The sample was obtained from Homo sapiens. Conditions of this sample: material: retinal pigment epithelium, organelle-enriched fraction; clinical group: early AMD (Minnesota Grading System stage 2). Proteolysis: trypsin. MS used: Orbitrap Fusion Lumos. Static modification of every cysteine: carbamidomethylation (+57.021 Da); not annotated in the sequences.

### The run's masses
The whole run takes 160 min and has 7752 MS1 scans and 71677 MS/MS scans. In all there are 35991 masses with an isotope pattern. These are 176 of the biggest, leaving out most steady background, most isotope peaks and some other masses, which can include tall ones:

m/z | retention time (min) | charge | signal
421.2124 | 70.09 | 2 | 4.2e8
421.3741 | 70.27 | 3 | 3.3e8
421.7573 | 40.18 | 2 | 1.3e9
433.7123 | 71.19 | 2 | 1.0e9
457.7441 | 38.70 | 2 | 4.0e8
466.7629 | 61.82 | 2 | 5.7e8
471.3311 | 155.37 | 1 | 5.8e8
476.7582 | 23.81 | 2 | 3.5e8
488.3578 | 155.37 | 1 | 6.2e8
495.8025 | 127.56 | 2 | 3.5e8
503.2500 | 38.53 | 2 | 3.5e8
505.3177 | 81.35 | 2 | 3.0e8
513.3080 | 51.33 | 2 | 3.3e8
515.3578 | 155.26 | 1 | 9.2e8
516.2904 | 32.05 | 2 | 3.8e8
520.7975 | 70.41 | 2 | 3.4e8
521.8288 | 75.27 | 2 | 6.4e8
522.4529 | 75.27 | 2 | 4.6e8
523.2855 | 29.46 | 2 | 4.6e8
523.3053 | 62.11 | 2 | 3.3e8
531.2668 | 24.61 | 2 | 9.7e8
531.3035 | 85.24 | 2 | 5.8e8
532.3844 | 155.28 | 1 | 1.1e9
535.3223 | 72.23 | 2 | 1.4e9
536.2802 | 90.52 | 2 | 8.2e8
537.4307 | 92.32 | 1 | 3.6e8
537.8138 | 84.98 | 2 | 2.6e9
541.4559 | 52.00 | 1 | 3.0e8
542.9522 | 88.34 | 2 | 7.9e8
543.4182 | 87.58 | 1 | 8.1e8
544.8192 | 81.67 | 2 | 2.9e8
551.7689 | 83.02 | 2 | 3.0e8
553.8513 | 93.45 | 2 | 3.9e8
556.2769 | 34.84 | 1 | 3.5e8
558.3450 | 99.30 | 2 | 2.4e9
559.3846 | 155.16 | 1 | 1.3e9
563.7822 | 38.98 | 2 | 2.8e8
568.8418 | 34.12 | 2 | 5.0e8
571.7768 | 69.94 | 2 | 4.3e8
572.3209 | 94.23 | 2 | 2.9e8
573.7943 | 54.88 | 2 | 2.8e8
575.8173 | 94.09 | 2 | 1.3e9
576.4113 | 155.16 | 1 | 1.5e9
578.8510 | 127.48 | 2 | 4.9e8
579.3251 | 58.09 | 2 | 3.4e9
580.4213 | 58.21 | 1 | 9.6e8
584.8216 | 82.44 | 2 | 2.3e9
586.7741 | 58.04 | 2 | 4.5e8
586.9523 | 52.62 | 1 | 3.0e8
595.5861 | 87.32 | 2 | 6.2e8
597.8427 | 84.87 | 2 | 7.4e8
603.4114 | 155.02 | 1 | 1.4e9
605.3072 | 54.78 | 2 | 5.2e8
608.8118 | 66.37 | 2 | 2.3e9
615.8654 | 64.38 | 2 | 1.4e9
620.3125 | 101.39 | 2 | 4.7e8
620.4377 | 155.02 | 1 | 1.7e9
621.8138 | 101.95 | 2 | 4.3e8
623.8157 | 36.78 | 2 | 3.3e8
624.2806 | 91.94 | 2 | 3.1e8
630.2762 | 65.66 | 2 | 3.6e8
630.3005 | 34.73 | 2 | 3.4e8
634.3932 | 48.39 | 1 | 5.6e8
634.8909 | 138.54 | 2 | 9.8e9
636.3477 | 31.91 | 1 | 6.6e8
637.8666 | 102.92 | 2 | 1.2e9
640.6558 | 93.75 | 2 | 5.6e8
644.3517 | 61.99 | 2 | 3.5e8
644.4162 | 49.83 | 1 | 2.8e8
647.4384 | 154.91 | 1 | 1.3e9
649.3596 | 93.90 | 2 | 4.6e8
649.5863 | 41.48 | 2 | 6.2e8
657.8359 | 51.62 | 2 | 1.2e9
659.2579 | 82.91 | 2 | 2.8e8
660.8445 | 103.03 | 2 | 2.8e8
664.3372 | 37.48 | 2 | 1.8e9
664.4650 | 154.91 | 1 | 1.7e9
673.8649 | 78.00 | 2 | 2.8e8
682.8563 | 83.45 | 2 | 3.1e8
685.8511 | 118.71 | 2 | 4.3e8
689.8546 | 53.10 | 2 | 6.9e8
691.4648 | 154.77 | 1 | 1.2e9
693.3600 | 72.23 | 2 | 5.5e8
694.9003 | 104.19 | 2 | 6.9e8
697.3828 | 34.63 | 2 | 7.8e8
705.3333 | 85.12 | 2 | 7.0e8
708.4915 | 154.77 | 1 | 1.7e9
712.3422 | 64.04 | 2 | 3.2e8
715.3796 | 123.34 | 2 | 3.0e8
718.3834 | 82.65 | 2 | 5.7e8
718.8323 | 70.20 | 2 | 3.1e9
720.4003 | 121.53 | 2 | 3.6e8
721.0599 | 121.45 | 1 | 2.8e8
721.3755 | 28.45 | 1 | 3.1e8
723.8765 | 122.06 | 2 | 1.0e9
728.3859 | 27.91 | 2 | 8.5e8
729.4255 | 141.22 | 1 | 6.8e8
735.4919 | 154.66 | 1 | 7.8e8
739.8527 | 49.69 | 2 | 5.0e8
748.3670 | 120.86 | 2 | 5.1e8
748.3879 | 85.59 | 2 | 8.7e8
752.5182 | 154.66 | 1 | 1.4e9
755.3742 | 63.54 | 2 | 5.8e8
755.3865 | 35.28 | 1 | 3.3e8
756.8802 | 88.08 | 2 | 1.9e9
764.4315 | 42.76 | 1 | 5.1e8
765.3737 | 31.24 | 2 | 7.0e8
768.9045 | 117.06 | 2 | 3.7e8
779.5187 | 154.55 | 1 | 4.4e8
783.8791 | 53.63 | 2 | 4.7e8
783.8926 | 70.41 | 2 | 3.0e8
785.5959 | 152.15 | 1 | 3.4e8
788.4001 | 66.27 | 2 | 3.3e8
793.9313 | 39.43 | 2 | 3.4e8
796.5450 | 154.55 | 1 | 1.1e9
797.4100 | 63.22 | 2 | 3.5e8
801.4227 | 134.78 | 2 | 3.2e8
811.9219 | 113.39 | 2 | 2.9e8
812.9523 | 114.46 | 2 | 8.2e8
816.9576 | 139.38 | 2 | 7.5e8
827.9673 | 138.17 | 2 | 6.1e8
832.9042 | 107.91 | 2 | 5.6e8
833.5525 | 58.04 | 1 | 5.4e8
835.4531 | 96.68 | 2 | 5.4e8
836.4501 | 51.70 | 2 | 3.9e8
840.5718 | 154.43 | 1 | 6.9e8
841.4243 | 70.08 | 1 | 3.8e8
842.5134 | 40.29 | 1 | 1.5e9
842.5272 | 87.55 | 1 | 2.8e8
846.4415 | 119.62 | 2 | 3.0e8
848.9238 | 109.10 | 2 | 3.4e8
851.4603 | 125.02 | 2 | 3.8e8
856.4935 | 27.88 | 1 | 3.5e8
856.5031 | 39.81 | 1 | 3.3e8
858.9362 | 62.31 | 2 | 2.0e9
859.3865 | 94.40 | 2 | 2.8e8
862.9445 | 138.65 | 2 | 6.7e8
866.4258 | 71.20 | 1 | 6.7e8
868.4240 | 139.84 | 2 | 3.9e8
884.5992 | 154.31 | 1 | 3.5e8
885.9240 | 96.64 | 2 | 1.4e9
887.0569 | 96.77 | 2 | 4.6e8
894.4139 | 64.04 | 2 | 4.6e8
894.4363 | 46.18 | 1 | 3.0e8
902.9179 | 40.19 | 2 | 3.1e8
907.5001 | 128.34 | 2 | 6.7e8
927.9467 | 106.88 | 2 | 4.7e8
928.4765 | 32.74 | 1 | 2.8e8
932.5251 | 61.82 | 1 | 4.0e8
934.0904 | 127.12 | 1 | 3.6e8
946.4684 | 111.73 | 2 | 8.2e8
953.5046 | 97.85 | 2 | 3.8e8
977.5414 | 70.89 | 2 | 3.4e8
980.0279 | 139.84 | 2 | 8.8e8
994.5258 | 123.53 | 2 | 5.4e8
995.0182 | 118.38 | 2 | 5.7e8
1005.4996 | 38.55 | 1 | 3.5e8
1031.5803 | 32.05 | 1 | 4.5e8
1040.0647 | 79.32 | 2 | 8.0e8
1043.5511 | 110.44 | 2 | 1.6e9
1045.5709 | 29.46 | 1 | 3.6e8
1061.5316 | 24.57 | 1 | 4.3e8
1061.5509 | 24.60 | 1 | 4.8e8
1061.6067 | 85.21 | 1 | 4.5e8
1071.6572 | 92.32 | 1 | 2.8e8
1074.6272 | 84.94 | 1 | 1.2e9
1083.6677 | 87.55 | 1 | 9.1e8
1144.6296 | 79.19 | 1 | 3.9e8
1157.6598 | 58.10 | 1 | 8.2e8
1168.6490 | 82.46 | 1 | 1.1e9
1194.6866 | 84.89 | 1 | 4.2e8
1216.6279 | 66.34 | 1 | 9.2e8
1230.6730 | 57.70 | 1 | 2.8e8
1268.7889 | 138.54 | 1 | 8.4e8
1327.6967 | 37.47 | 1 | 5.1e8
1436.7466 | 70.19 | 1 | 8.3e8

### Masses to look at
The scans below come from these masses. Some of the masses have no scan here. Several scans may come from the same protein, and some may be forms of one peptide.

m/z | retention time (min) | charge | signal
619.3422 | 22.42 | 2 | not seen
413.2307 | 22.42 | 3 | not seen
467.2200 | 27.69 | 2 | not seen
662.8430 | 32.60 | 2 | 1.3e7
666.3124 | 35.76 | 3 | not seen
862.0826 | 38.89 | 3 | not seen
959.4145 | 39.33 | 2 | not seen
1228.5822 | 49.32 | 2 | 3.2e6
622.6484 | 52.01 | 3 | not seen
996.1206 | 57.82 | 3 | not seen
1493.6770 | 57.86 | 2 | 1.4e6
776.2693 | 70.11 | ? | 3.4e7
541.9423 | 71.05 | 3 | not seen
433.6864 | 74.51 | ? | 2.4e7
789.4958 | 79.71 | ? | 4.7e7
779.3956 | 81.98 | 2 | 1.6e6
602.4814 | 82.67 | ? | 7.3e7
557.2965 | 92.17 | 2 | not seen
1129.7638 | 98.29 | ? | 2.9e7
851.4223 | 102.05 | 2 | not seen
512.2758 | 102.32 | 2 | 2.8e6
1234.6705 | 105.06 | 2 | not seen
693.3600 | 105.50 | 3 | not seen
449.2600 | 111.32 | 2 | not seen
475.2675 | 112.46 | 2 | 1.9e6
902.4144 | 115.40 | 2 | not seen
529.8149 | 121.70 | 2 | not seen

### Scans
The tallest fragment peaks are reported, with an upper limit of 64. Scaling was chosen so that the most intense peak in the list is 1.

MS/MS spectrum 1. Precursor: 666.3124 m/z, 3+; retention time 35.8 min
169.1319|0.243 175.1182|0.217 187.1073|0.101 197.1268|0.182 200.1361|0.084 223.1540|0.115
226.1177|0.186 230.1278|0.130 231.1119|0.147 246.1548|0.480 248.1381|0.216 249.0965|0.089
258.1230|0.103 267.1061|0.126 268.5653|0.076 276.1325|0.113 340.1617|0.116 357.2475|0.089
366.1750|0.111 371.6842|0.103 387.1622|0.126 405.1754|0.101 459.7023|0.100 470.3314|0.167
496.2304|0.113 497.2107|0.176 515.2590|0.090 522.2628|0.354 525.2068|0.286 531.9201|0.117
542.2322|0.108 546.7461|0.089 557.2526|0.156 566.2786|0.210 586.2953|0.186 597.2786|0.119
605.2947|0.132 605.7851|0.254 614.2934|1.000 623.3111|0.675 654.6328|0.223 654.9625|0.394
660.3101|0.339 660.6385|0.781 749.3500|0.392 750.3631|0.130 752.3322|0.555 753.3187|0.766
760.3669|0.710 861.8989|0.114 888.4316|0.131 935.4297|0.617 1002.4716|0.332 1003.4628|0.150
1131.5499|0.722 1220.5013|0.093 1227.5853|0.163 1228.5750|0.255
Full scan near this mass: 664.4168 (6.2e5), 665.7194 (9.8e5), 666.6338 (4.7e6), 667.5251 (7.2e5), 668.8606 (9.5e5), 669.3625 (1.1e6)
Candidate sequences: {"QFEHLDPQNQHTFEAR": "99%"}
Assigned peaks: 175.1182 [y1]; 226.1177 [int. PQ]; 246.1548 [y2]; 248.1381 [a2]; 249.0965 [int. EH-18]; 258.1230 [b2-18]; 267.1061 [int. EH]; 276.1325 [b2]; 340.1617 [int. PQN]; 366.1750 [int. HLD]; 371.6842 [y6-18^2]; 387.1622 [b3-18]; 405.1754 [b3]; 522.2628 [y4]; 525.2068 [b4-17]; 542.2322 [b4]; 557.2526 [y9-17^2]; 605.2947 [y5-18]; 605.7851 [y10-17^2]; 614.2934 [y10^2]; 623.3111 [y5]; 660.3101 [p-18^3]; 660.6385 [p-17^3]; 752.3322 [b6-18]; 753.3187 [b6-17]; 760.3669 [y6]; 888.4316 [y7]; 1002.4716 [y8]; 1227.5853 [y10]

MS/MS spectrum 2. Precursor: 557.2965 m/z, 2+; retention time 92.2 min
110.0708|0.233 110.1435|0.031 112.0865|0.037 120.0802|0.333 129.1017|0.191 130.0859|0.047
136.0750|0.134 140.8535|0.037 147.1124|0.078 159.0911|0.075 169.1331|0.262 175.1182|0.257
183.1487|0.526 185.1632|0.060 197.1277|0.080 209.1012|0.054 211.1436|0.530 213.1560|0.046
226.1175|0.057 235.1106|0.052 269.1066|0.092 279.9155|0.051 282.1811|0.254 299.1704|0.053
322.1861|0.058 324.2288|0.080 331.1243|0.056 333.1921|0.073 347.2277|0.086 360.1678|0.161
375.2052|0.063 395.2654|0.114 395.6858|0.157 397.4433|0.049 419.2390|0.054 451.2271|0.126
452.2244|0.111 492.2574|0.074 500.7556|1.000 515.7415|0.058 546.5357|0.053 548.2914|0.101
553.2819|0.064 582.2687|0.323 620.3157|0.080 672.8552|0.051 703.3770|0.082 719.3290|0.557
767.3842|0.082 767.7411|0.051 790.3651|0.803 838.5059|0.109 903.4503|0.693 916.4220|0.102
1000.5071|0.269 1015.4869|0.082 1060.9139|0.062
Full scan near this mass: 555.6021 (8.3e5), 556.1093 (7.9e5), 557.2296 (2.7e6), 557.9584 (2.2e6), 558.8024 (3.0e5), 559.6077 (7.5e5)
Candidate sequences: {"LPLAHMFER": "99%"}
Assigned peaks: 110.0708 [imm(H)]; 112.0865 [imm(R-17)]; 120.0802 [imm(F)]; 175.1182 [y1]; 183.1487 [a2]; 209.1012 [int. AH]; 211.1436 [b2]; 269.1066 [int. HM]; 282.1811 [int. PLA]; 322.1861 [int. LAH]; 324.2288 [b3]; 360.1678 [y5^2]; 395.2654 [b4]; 395.6858 [y6^2]; 419.2390 [int. PLAH]; 451.2271 [y3]; 452.2244 [y7^2]; 500.7556 [y8^2]; 548.2914 [p-18^2]; 582.2687 [y4]; 719.3290 [y5]; 790.3651 [y6]; 903.4503 [y7]; 1000.5071 [y8]

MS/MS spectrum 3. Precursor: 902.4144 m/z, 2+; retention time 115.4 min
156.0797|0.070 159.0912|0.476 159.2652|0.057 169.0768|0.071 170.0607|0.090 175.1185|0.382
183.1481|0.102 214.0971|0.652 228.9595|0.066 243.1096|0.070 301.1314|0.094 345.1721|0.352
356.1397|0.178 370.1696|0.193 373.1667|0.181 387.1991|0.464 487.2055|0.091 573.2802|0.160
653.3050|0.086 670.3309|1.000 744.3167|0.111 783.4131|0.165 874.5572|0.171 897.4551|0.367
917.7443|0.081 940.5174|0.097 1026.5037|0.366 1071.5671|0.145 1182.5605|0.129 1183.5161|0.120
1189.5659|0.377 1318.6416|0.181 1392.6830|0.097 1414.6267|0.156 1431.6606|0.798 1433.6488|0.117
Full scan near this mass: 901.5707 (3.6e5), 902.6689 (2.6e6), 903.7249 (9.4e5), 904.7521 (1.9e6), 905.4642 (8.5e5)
Candidate sequences: {"WWNQYENLPWPDR": "99%"}
Assigned peaks: 159.0912 [imm(W)]; 175.1185 [y1]; 243.1096 [int. NQ]; 301.1314 [int. WN]; 345.1721 [a2]; 370.1696 [y3-17]; 373.1667 [b2]; 387.1991 [y3]; 487.2055 [b3]; 573.2802 [y4]; 653.3050 [y5-17]; 670.3309 [y5]; 783.4131 [y6]; 897.4551 [y7]; 1026.5037 [y8]; 1189.5659 [y9]; 1414.6267 [y11-17]; 1431.6606 [y11]

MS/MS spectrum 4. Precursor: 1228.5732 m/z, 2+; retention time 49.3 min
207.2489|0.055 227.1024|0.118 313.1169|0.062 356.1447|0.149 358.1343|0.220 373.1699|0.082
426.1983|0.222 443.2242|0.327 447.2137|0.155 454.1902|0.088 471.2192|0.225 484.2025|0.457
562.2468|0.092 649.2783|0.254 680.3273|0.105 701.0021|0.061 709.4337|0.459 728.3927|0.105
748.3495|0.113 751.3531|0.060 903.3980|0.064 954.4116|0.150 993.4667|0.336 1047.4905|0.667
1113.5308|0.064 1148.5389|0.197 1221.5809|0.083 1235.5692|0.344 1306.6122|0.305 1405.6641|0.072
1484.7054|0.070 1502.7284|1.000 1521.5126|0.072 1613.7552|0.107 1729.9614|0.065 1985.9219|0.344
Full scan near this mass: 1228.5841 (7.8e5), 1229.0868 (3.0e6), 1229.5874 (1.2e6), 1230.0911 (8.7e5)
Candidate sequences: {"AGDNIPEEQPVASTPTTVSDGENK": "99%"}
Assigned peaks: 227.1024 [int. PE]; 356.1447 [int. PEE]; 358.1343 [b4]; 373.1699 [y3-17]; 443.2242 [a5]; 447.2137 [y4]; 454.1902 [b5-17]; 471.2192 [b5]; 484.2025 [int. PEEQ]; 562.2468 [y5]; 649.2783 [y6]; 680.3273 [int. PEEQPV]; 748.3495 [y7]; 954.4116 [b9]; 993.4667 [y19^2]; 1047.4905 [y10]; 1148.5389 [y11]; 1221.5809 [b12]; 1235.5692 [y12]; 1306.6122 [y13]; 1405.6641 [y14]; 1484.7054 [y15-18]; 1502.7284 [y15]; 1613.7552 [y16-17]; 1985.9219 [y19]

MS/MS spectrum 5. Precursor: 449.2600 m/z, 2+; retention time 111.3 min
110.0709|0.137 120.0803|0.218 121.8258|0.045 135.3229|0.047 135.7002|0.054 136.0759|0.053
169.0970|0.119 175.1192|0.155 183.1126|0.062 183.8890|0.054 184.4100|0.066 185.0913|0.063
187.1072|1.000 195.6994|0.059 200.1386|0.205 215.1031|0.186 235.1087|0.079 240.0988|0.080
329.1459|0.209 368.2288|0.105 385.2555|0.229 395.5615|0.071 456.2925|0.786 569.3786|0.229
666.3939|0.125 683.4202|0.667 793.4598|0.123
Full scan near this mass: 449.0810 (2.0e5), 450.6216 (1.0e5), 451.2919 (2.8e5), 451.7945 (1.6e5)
Candidate sequences: {"DVNIAPLR": "99%"}
Assigned peaks: 169.0970 [int. AP]; 175.1192 [y1]; 187.1072 [a2]; 215.1031 [b2]; 329.1459 [b3]; 368.2288 [y3-17]; 385.2555 [y3]; 456.2925 [y4]; 569.3786 [y5]; 666.3939 [y6-17]; 683.4202 [y6]

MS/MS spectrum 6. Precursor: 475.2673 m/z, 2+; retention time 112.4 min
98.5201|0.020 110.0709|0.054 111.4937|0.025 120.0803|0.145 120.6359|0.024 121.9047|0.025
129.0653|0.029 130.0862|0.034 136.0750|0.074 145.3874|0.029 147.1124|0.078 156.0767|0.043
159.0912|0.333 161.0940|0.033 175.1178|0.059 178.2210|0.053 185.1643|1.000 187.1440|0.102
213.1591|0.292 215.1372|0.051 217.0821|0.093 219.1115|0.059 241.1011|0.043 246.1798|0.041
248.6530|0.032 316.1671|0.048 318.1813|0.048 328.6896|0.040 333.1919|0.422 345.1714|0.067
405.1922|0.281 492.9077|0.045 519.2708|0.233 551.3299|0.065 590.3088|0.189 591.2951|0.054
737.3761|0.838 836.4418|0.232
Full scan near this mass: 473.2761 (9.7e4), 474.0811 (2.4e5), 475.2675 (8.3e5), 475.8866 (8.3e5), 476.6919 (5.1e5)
Candidate sequences: {"IVFAWWK": "99%"}
Assigned peaks: 120.0803 [imm(F)]; 130.0862 [y1-17]; 147.1124 [y1]; 159.0912 [imm(W)]; 185.1643 [a2]; 213.1591 [b2]; 219.1115 [int. FA]; 316.1671 [y2-17]; 318.1813 [int. VFA]; 333.1919 [y2]; 405.1922 [int. FAW]; 519.2708 [y3]; 590.3088 [y4]; 737.3761 [y5]; 836.4418 [y6]

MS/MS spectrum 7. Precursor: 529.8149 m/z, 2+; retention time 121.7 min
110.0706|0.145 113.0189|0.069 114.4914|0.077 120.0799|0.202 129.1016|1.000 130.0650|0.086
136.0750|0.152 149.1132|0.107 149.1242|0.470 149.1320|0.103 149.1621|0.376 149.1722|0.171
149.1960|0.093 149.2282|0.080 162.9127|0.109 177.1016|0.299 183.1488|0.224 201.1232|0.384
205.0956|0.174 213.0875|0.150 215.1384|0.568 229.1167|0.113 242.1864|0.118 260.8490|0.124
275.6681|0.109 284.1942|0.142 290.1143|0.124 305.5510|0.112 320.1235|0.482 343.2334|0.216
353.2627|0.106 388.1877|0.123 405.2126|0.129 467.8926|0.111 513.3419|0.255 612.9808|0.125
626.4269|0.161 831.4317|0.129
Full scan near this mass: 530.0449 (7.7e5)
Candidate sequences: {"GFDILGIKPV": "99%"}
Assigned peaks: 120.0799 [imm(F)]; 177.1016 [a2]; 205.0956 [b2]; 215.1384 [y2]; 284.1942 [int. ILG]; 320.1235 [b3]; 343.2334 [y3]; 513.3419 [y5]; 626.4269 [y6]

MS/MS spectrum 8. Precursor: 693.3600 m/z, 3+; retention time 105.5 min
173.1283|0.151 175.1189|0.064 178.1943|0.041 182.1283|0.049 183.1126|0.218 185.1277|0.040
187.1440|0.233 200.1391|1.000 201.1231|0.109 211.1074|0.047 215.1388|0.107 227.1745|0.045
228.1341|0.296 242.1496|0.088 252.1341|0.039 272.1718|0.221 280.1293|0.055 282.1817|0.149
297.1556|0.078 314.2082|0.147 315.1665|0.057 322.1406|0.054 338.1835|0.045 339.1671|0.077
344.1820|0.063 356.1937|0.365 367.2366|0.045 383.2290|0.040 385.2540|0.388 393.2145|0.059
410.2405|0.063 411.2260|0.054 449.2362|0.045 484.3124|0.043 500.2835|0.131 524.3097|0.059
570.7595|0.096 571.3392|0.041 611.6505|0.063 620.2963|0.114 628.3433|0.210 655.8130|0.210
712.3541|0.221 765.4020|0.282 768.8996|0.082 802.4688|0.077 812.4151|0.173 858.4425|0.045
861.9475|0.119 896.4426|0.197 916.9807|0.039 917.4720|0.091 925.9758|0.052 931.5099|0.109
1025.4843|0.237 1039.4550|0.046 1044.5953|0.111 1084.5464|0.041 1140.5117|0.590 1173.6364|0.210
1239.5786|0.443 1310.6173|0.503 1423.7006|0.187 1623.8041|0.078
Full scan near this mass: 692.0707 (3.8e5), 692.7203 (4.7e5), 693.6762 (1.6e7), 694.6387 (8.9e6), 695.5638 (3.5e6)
Candidate sequences: {"NLQVSLLAVDEMHQDLPR": "99%"}
Assigned peaks: 173.1283 [int. SL-28]; 175.1189 [y1]; 183.1126 [int. SL-18]; 185.1277 [int. LA]; 200.1391 [a2]; 201.1231 [int. SL]; 211.1074 [b2-17]; 227.1745 [int. LL]; 228.1341 [b2]; 242.1496 [int. LQ]; 272.1718 [y2]; 297.1556 [int. QVS-18]; 314.2082 [int. SLL]; 315.1665 [int. QVS]; 338.1835 [b3-18]; 339.1671 [b3-17]; 356.1937 [b3]; 385.2540 [y3]; 500.2835 [y4]; 570.7595 [y9^2]; 620.2963 [y10^2]; 628.3433 [y5]; 655.8130 [y11^2]; 712.3541 [y12^2]; 765.4020 [y6]; 768.8996 [y13^2]; 812.4151 [y14^2]; 861.9475 [y15^2]; 896.4426 [y7]; 925.9758 [y16^2]; 1025.4843 [y8]; 1140.5117 [y9]; 1239.5786 [y10]; 1310.6173 [y11]; 1423.7006 [y12]; 1623.8041 [y14]

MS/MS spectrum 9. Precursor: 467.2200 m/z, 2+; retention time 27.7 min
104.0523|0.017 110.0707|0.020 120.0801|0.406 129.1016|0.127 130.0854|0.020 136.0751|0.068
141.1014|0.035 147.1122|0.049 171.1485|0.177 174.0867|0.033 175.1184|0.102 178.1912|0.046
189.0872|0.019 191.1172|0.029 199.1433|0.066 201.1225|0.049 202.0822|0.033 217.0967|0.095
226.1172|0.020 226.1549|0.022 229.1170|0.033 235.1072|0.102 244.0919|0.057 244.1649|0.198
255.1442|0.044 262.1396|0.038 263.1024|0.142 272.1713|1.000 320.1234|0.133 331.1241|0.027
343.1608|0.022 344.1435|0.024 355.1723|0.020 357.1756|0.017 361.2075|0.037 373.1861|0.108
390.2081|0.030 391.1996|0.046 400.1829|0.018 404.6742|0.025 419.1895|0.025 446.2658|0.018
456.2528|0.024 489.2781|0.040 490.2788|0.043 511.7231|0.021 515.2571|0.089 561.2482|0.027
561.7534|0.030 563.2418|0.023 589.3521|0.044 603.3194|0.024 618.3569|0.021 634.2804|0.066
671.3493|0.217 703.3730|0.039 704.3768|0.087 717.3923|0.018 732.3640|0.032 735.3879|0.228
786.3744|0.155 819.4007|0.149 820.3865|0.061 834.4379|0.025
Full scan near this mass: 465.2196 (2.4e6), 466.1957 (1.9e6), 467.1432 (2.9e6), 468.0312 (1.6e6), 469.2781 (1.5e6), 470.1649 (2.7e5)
Candidate sequences: {"NSELMDPK": "80%", "FDGVQDPR": "5%"}
Another sequence also explains some of the peaks.
Assigned peaks (top candidate): 104.0523 [imm(M)]; 129.1016 [y1-18]; 130.0854 [y1-17]; 147.1122 [y1]; 174.0867 [a2]; 202.0822 [b2]; 226.1549 [y2-18]; 244.1649 [y2]; 331.1241 [b3]; 603.3194 [y5]; 732.3640 [y6]; 819.4007 [y7]

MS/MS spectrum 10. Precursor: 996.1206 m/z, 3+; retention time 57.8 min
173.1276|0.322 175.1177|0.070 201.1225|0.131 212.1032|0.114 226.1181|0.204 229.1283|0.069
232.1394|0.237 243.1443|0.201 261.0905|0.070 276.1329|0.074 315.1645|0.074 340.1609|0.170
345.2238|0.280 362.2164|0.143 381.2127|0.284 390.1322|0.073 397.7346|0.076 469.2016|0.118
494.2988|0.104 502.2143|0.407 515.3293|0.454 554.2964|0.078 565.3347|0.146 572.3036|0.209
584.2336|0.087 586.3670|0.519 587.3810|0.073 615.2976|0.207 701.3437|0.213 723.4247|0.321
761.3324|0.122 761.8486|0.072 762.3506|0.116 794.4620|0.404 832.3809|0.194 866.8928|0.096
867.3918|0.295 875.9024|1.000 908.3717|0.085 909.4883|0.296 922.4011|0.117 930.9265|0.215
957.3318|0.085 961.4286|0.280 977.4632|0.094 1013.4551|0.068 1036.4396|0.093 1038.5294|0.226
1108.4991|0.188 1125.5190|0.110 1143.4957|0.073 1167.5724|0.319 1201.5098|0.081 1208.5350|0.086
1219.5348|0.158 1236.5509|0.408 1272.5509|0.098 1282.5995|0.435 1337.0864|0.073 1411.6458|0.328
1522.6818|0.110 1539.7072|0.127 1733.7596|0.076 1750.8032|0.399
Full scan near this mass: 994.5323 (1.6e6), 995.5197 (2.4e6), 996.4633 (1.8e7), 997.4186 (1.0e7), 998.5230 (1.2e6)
Candidate sequences: {"SLNKEEMEFQPNQEDEEDAHAGIIGR": "99%"}
Assigned peaks: 173.1276 [a2]; 175.1177 [y1]; 201.1225 [b2]; 212.1032 [int. PN]; 226.1181 [int. QP]; 232.1394 [y2]; 243.1443 [int. NK]; 261.0905 [int. EM]; 276.1329 [int. FQ]; 315.1645 [b3]; 340.1609 [int. QPN]; 345.2238 [y3]; 362.2164 [y7^2]; 390.1322 [int. EEM]; 397.7346 [y8^2]; 469.2016 [int. PNQE]; 515.3293 [y5]; 554.2964 [b5-18]; 572.3036 [b5]; 584.2336 [int. PNQED]; 586.3670 [y6]; 701.3437 [b6]; 723.4247 [y7]; 761.8486 [y14-17^2]; 762.3506 [y14-17^2 isotope]; 794.4620 [y8]; 832.3809 [b7]; 866.8928 [y16-18^2]; 867.3918 [y16-17^2]; 875.9024 [y16^2]; 909.4883 [y9]; 930.9265 [y17-18^2]; 961.4286 [b8]; 1013.4551 [y18^2]; 1038.5294 [y10]; 1108.4991 [b9]; 1143.4957 [y20^2]; 1167.5724 [y11]; 1219.5348 [b10-17]; 1236.5509 [b10]; 1272.5509 [y22^2]; 1282.5995 [y12]; 1411.6458 [y13]; 1522.6818 [y14-17]; 1539.7072 [y14]; 1733.7596 [y16-17]; 1750.8032 [y16]

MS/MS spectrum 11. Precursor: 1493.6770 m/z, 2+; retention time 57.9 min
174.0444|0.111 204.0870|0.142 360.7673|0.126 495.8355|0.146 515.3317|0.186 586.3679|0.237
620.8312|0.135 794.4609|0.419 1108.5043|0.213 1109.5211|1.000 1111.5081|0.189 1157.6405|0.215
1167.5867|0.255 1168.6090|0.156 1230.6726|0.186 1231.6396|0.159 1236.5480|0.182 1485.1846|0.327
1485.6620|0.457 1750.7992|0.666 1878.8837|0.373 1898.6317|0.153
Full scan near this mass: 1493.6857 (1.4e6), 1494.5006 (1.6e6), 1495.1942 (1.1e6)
Same neutral mass as scan 10, in a different charge state and at about the same time. Shared peaks include that scan's b9, b10, y5, y6, y8, y11 and y16.
Candidate sequences: {"SLNKEEMEFQPNQEDEEDAHAGIIGR": "60%"}
Assigned peaks: 515.3317 [y5]; 586.3679 [y6]; 794.4609 [y8]; 1108.5043 [b9]; 1167.5867 [y11]; 1236.5480 [b10]; 1485.1846 [p-17^2]; 1750.7992 [y16]; 1878.8837 [y17]

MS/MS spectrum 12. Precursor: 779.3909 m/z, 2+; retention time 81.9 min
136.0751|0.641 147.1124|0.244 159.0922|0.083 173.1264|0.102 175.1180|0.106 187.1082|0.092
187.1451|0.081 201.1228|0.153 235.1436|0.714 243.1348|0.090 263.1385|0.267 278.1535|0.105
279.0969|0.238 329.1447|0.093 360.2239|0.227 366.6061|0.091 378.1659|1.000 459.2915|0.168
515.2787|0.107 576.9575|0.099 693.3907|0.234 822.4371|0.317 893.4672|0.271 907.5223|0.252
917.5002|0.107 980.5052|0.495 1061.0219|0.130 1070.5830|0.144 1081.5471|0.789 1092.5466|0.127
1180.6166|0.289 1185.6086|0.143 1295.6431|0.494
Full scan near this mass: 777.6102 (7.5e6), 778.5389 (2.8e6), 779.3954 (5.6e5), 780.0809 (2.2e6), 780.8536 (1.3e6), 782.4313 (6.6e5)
Candidate sequences: {"VYDVTSAESFVNVK": "99%"}
Assigned peaks: 136.0751 [imm(Y)]; 147.1124 [y1]; 173.1264 [int. VT-28]; 201.1228 [int. VT]; 235.1436 [a2]; 263.1385 [b2]; 279.0969 [int. YD]; 360.2239 [y3]; 378.1659 [b3]; 459.2915 [y4]; 693.3907 [y6]; 822.4371 [y7]; 893.4672 [y8]; 980.5052 [y9]; 1081.5471 [y10]; 1180.6166 [y11]; 1295.6431 [y12]

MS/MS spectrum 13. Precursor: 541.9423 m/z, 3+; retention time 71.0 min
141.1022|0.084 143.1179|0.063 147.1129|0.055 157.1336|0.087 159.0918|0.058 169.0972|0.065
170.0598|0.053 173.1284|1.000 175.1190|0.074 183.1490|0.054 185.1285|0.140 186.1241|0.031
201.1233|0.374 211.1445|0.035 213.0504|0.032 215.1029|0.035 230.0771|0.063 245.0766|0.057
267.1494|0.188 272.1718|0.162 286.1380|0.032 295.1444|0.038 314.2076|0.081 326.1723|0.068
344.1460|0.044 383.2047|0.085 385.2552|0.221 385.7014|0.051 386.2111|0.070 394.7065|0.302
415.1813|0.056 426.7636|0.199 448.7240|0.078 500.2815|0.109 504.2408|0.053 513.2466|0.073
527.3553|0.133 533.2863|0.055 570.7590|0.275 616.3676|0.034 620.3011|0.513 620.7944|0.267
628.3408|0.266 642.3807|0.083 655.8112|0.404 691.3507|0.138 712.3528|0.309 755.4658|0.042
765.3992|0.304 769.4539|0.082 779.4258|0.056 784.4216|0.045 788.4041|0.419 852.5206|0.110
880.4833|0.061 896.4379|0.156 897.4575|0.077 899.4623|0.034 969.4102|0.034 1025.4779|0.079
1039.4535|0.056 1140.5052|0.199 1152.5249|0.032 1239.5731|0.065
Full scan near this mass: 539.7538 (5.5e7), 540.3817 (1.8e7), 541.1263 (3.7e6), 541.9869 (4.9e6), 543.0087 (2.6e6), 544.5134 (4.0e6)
Relative to scan 8, this peptide measures about 454.25 Da lighter. The peaks in common include that scan's y5, y6, y7, y8, y9, y9^2, y11^2 and y12^2.
Candidate sequences: {"SLLAVDEMHQDLPR": "99%"}
Assigned peaks: 157.1336 [int. LA-28]; 173.1284 [a2]; 175.1190 [y1]; 183.1490 [int. LP-28]; 185.1285 [int. LA]; 201.1233 [b2]; 211.1445 [int. LP]; 215.1029 [int. VD]; 245.0766 [int. DE]; 272.1718 [y2]; 286.1380 [int. AVD]; 314.2076 [b3]; 326.1723 [int. DLP]; 344.1460 [int. VDE]; 383.2047 [y6^2]; 385.2552 [y3]; 415.1813 [int. AVDE]; 448.7240 [y7^2]; 500.2815 [y4]; 504.2408 [y8-18^2]; 513.2466 [y8^2]; 570.7590 [y9^2]; 628.3408 [y5]; 655.8112 [y11^2]; 712.3528 [y12^2]; 765.3992 [y6]; 896.4379 [y7]; 1025.4779 [y8]; 1140.5052 [y9]; 1239.5731 [b11]

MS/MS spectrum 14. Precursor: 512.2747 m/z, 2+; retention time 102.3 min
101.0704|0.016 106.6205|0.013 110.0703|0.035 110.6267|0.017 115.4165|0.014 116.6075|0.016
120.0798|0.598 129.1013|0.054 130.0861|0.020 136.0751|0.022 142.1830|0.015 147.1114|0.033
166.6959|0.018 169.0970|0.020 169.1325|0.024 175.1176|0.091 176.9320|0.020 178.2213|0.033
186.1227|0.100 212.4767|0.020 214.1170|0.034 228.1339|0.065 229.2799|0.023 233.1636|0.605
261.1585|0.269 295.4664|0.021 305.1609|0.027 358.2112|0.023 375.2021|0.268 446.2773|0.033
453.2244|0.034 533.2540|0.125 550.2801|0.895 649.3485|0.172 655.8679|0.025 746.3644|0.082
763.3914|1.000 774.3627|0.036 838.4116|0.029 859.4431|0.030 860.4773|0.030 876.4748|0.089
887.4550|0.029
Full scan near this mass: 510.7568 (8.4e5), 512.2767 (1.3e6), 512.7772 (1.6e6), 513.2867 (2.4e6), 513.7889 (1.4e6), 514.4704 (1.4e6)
Candidate sequences: {"FLNVPMFR": "99%"}
Assigned peaks: 120.0798 [imm(F)]; 175.1176 [y1]; 186.1227 [int. NV-28]; 214.1170 [int. NV]; 228.1339 [int. LN]; 233.1636 [a2]; 261.1585 [b2]; 305.1609 [y2-17]; 375.2021 [b3]; 453.2244 [y3]; 533.2540 [y4-17]; 550.2801 [y4]; 649.3485 [y5]; 746.3644 [y6-17]; 763.3914 [y6]; 859.4431 [y7-17]; 876.4748 [y7]

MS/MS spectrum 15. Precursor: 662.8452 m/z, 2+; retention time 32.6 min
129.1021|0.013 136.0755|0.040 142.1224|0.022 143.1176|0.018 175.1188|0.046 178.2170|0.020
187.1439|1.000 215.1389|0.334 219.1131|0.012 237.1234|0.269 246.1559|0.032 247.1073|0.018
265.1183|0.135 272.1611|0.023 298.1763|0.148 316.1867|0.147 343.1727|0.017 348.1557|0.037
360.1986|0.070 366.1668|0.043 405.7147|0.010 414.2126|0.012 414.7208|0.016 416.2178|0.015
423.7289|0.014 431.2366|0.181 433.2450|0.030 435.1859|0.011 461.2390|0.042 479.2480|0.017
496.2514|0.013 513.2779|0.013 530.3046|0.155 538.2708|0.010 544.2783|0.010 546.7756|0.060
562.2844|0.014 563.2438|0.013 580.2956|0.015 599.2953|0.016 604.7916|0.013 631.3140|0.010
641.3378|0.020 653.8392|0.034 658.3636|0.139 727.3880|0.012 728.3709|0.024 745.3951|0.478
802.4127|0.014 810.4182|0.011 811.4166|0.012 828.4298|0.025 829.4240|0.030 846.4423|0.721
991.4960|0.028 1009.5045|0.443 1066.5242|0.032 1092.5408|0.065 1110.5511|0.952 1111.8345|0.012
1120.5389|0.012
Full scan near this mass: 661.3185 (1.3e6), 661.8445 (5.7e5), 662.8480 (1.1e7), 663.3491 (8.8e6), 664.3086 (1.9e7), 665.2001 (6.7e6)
Candidate sequences: {"TITYTSQVANAR": "99%"}
Assigned peaks: 136.0755 [imm(Y)]; 175.1188 [y1]; 187.1439 [a2]; 215.1389 [b2]; 237.1234 [int. TY-28]; 246.1559 [y2]; 247.1073 [int. TY-18]; 265.1183 [int. TY]; 298.1763 [b3-18]; 316.1867 [b3]; 343.1727 [y3-17]; 348.1557 [int. TYT-18]; 360.1986 [y3]; 366.1668 [int. TYT]; 414.2126 [y4-17]; 414.7208 [y8-18^2]; 423.7289 [y8^2]; 431.2366 [y4]; 461.2390 [b4-18]; 479.2480 [b4]; 496.2514 [y9-18^2]; 513.2779 [y5-17]; 530.3046 [y5]; 546.7756 [y10-18^2]; 562.2844 [b5-18]; 580.2956 [b5]; 641.3378 [y6-17]; 653.8392 [p-18^2]; 658.3636 [y6]; 727.3880 [y7-18]; 728.3709 [y7-17]; 745.3951 [y7]; 828.4298 [y8-18]; 846.4423 [y8]; 991.4960 [y9-18]; 1009.5045 [y9]; 1092.5408 [y10-18]; 1110.5511 [y10]

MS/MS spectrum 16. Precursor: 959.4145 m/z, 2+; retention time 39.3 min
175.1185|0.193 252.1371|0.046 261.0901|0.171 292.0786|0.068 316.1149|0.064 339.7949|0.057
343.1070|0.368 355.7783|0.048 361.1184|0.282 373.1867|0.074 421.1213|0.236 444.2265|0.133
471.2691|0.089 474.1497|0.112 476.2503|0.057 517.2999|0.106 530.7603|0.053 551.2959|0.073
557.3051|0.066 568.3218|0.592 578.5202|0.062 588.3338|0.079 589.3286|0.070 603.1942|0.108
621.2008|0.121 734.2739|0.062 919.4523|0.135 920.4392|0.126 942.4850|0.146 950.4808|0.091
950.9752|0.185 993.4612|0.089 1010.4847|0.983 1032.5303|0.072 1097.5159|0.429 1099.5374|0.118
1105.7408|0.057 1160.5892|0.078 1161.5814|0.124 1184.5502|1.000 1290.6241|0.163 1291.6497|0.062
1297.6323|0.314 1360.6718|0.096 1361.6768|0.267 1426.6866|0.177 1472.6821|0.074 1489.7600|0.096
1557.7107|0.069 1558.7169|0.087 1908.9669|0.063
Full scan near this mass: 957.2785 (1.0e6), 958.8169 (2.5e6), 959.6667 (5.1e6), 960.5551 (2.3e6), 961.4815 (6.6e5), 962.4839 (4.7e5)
Candidate sequences: {"EACMEISSPGCQPPAQR": "99%"}
Assigned peaks: 175.1185 [y1]; 261.0901 [int. ME]; 292.0786 [int. CM]; 343.1070 [b3-18]; 361.1184 [b3]; 421.1213 [int. CME]; 471.2691 [y4]; 474.1497 [b4-18]; 551.2959 [y5-17]; 568.3218 [y5]; 603.1942 [b5-18]; 621.2008 [b5]; 993.4612 [y9-17]; 1010.4847 [y9]; 1097.5159 [y10]; 1184.5502 [y11]; 1297.6323 [y12]; 1426.6866 [y13]; 1557.7107 [y14]; 1558.7169 [y14 isotope]
Further peaks fit a co-eluting peptide: KATQQAEQLSNELATER [z=2] - 476.2503 [y4]; 557.3051 [b5]; 589.3286 [y5]; 919.4523 [y8]; 1032.5303 [y9]; 1160.5892 [y10]; 1360.6718 [y12]

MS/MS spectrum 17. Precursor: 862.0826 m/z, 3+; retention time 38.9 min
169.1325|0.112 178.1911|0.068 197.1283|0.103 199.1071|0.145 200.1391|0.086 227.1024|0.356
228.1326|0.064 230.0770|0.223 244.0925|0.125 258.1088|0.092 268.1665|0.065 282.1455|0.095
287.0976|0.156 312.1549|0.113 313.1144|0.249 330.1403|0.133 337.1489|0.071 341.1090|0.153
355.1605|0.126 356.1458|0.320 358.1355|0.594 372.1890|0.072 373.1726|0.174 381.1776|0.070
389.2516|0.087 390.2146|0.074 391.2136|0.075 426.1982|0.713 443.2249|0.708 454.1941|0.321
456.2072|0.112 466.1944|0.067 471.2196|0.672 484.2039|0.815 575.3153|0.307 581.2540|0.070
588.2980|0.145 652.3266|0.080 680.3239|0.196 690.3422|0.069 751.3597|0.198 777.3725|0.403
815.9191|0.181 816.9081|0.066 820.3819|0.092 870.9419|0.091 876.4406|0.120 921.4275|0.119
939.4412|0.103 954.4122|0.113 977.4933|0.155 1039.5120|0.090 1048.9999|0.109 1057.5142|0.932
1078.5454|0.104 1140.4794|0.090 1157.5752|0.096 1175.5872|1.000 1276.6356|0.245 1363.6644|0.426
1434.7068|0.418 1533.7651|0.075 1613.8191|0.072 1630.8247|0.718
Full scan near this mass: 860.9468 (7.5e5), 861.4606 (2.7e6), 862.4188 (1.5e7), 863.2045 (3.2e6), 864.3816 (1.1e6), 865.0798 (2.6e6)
Against scan 4, the neutral mass is about 128.09 Da heavier. Recurring here: scan 4's b4, b5 and b9. Moved by the same mass: that scan's y4 to 575.3153 (y5 here), y5 to 690.3422 (y6 here), y6 to 777.3725 (y7 here), y7 to 876.4406 (y8 here), y10 to 1175.5872 (y11 here).
Candidate sequences: {"AGDNIPEEQPVASTPTTVSDGENKK": "99%"}
Assigned peaks: 169.1325 [int. PV-28]; 197.1283 [int. PV]; 199.1071 [int. TP]; 200.1391 [int. NI-28]; 227.1024 [int. PE]; 228.1326 [int. NI]; 230.0770 [int. DN]; 244.0925 [b3]; 258.1088 [int. EQ]; 268.1665 [int. PVA]; 287.0976 [int. GDN]; 330.1403 [a4]; 337.1489 [int. EQP-18]; 341.1090 [b4-17]; 355.1605 [int. EQP]; 356.1458 [int. PEE]; 358.1355 [b4]; 372.1890 [int. ENK]; 389.2516 [y3]; 443.2249 [a5]; 454.1941 [b5-17]; 471.2196 [b5]; 484.2039 [int. PEEQ]; 575.3153 [y5]; 581.2540 [int. PEEQP]; 588.2980 [y11^2]; 680.3239 [int. PEEQPV]; 690.3422 [y6]; 777.3725 [y7]; 815.9191 [y16^2]; 870.9419 [y17-18^2]; 876.4406 [y8]; 954.4122 [b9]; 977.4933 [y9]; 1048.9999 [y20-17^2]; 1057.5142 [y20^2]; 1078.5454 [y10]; 1157.5752 [y11-18]; 1175.5872 [y11]; 1276.6356 [y12]; 1363.6644 [y13]; 1434.7068 [y14]; 1533.7651 [y15]; 1630.8247 [y16]

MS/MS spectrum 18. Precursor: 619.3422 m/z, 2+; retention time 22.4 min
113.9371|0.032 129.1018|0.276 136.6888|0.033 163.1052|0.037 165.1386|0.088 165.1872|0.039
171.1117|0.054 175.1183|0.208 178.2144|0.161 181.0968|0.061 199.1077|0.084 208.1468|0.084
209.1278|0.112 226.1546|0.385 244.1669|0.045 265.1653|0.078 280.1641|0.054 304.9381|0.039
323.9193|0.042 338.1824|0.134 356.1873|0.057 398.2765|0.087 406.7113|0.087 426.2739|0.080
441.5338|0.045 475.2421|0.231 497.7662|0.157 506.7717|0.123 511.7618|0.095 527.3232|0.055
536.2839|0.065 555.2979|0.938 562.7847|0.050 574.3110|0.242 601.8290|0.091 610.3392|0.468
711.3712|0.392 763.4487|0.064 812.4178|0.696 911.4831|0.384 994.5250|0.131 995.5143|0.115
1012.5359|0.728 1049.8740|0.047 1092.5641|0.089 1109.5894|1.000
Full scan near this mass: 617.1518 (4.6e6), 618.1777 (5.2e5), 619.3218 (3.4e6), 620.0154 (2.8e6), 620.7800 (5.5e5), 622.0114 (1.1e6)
Candidate sequences: {"KPTVTHVHYR": "99%"}
Assigned peaks: 171.1117 [int. PT-28]; 175.1183 [y1]; 181.0968 [int. PT-18]; 199.1077 [int. PT]; 208.1468 [b2-18]; 209.1278 [b2-17]; 226.1546 [b2]; 338.1824 [y2]; 356.1873 [y5^2]; 398.2765 [a4]; 406.7113 [y6^2]; 426.2739 [b4]; 475.2421 [y3]; 497.7662 [y8-18^2]; 506.7717 [y8^2]; 527.3232 [b5]; 536.2839 [int. PTVTH]; 555.2979 [y9^2]; 574.3110 [y4]; 610.3392 [p-18^2]; 711.3712 [y5]; 763.4487 [b7]; 812.4178 [y6]; 911.4831 [y7]; 994.5250 [y8-18]; 995.5143 [y8-17]; 1012.5359 [y8]; 1092.5641 [y9-17]; 1109.5894 [y9]

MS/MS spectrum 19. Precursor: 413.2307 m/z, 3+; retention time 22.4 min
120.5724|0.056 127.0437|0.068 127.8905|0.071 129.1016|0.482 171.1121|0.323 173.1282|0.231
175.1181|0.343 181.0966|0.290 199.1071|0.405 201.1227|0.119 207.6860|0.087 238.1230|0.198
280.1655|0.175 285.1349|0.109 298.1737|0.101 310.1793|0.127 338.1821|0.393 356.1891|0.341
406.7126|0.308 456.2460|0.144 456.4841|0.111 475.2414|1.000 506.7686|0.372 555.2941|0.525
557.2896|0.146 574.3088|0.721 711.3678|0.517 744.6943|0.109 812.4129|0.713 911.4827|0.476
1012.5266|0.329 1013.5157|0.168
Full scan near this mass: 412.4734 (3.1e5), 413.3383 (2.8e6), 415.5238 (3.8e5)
The same neutral mass as scan 18, in a different charge state and at about the same time. Shared peaks include scan 18's y5, y5^2, y6, y6^2, y7, y8, y8^2 and y9^2.
Candidate sequences: {"KPTVTHVHYR": "99%"}
Assigned peaks: 171.1121 [int. PT-28]; 173.1282 [int. TV-28]; 175.1181 [y1]; 181.0966 [int. PT-18]; 199.1071 [int. PT]; 201.1227 [int. TV]; 238.1230 [y3^2]; 280.1655 [int. PTV-18]; 298.1737 [int. PTV]; 310.1793 [b3-17]; 338.1821 [y2]; 356.1891 [y5^2]; 406.7126 [y6^2]; 456.2460 [y7^2]; 475.2414 [y3]; 506.7686 [y8^2]; 555.2941 [y9^2]; 557.2896 [y4-17]; 574.3088 [y4]; 711.3678 [y5]; 812.4129 [y6]; 911.4827 [y7]; 1012.5266 [y8]

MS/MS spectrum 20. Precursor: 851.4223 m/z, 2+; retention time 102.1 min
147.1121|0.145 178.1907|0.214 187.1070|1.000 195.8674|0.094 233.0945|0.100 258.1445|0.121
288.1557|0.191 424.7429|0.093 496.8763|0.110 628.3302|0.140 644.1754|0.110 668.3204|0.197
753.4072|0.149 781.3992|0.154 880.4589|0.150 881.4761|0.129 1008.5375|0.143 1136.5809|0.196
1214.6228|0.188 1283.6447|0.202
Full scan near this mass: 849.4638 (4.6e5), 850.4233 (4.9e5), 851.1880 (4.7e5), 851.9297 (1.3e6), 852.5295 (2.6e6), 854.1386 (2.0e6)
Candidate sequences: {"FPSAQHLVQAGFMTPA": "99%"}
Assigned peaks: 187.1070 [y2]; 233.0945 [int. MT]; 288.1557 [y3]; 668.3204 [b6]; 753.4072 [a7]; 781.3992 [b7]; 880.4589 [b8]; 1008.5375 [b9]; 1136.5809 [b11]; 1283.6447 [b12]

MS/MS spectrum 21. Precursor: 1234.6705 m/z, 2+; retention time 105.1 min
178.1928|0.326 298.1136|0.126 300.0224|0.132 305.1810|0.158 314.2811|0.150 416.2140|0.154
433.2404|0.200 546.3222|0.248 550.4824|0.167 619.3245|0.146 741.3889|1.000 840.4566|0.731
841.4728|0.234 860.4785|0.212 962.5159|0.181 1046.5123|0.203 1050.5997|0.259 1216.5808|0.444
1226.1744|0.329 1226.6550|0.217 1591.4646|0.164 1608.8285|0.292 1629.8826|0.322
Candidate sequences: {"VALRGEDVPLTEQTVSQVLQSAK": "90%"}
Assigned peaks: 305.1810 [y3]; 416.2140 [y4-17]; 433.2404 [y4]; 546.3222 [y5]; 741.3889 [b7]; 840.4566 [b8]; 860.4785 [y8]; 1050.5997 [b10]

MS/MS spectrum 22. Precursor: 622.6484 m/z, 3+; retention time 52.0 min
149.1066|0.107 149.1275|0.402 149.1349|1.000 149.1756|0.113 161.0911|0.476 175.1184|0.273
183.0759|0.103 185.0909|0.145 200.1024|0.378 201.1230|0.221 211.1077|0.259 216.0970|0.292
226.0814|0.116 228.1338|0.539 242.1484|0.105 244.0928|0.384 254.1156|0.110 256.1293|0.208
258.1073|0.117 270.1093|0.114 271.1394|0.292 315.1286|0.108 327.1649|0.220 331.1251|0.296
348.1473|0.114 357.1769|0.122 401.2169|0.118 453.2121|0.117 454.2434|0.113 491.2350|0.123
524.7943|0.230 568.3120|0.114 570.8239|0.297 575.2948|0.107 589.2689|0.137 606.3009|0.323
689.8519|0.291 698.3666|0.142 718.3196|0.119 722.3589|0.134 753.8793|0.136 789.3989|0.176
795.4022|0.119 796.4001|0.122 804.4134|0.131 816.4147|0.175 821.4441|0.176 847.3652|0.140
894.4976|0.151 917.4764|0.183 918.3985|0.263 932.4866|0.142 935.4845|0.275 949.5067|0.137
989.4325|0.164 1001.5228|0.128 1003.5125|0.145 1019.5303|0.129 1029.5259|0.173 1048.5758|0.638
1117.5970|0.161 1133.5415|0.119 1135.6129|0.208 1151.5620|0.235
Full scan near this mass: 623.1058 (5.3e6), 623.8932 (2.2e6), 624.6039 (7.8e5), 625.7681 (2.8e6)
Candidate sequences: {"VQEQVHTLLSQDQAQAA": "99%"}
Assigned peaks: 161.0911 [y2]; 211.1077 [b2-17]; 228.1338 [b2]; 271.1394 [y3-18]; 315.1286 [int. DQA]; 331.1251 [int. SQD]; 357.1769 [b3]; 524.7943 [b9^2]; 568.3120 [b10^2]; 689.8519 [b12^2]; 753.8793 [b13^2]; 789.3989 [b14^2]; 917.4764 [b8-18]; 935.4845 [b8]; 1048.5758 [b9]; 1117.5970 [b10-18]; 1135.6129 [b10]

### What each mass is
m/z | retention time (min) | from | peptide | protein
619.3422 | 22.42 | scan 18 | KPTVTHVHYR | LPGAT1
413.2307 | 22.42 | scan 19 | KPTVTHVHYR | LPGAT1
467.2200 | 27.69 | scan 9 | NSELMDPK (uncertain) | GLG1, if the peptide is right
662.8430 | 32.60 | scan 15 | TITYTSQVANAR | BEST1
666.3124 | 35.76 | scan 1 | QFEHLDPQNQHTFEAR | NUCB1
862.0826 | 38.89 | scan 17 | AGDNIPEEQPVASTPTTVSDGENKK | TMX2
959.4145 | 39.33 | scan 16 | EACMEISSPGCQPPAQR | PMEL
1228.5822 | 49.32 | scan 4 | AGDNIPEEQPVASTPTTVSDGENK | TMX2
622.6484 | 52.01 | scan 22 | VQEQVHTLLSQDQAQAA | CKAP4
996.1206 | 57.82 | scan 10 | SLNKEEMEFQPNQEDEEDAHAGIIGR | BEST1
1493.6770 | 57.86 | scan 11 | SLNKEEMEFQPNQEDEEDAHAGIIGR (uncertain) | BEST1, if the peptide is right
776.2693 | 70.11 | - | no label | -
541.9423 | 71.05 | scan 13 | SLLAVDEMHQDLPR | BEST1
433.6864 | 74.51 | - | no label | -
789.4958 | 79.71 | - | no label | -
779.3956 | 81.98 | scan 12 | VYDVTSAESFVNVK | RAB35
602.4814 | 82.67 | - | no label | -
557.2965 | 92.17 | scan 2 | LPLAHMFER | ACSL5 (or a close relative)
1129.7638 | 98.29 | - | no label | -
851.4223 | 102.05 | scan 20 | FPSAQHLVQAGFMTPA | BEST1
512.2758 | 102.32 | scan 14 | FLNVPMFR | XPO1
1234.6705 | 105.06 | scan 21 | VALRGEDVPLTEQTVSQVLQSAK | COPZ1
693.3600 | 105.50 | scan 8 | NLQVSLLAVDEMHQDLPR | BEST1
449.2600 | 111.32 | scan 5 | DVNIAPLR | ARL6IP5
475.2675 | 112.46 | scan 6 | IVFAWWK | RUSF1
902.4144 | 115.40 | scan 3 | WWNQYENLPWPDR | BEST1
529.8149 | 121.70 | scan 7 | GFDILGIKPV | RARS1

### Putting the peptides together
- Scans 3, 8, 10, 13, 15 and 20: 6 peptides of Bestrophin-1 (BEST1, O76090). These scans cover residues 2-13, 93-105, 151-166, 314-331 and 367-392 of its 585 residues. Scan 11 may belong here too.
- Scans 4 and 17: 2 peptides of Thioredoxin-related transmembrane protein 2 (TMX2, Q9Y320). These scans cover residues 270-294 of its 296 residues.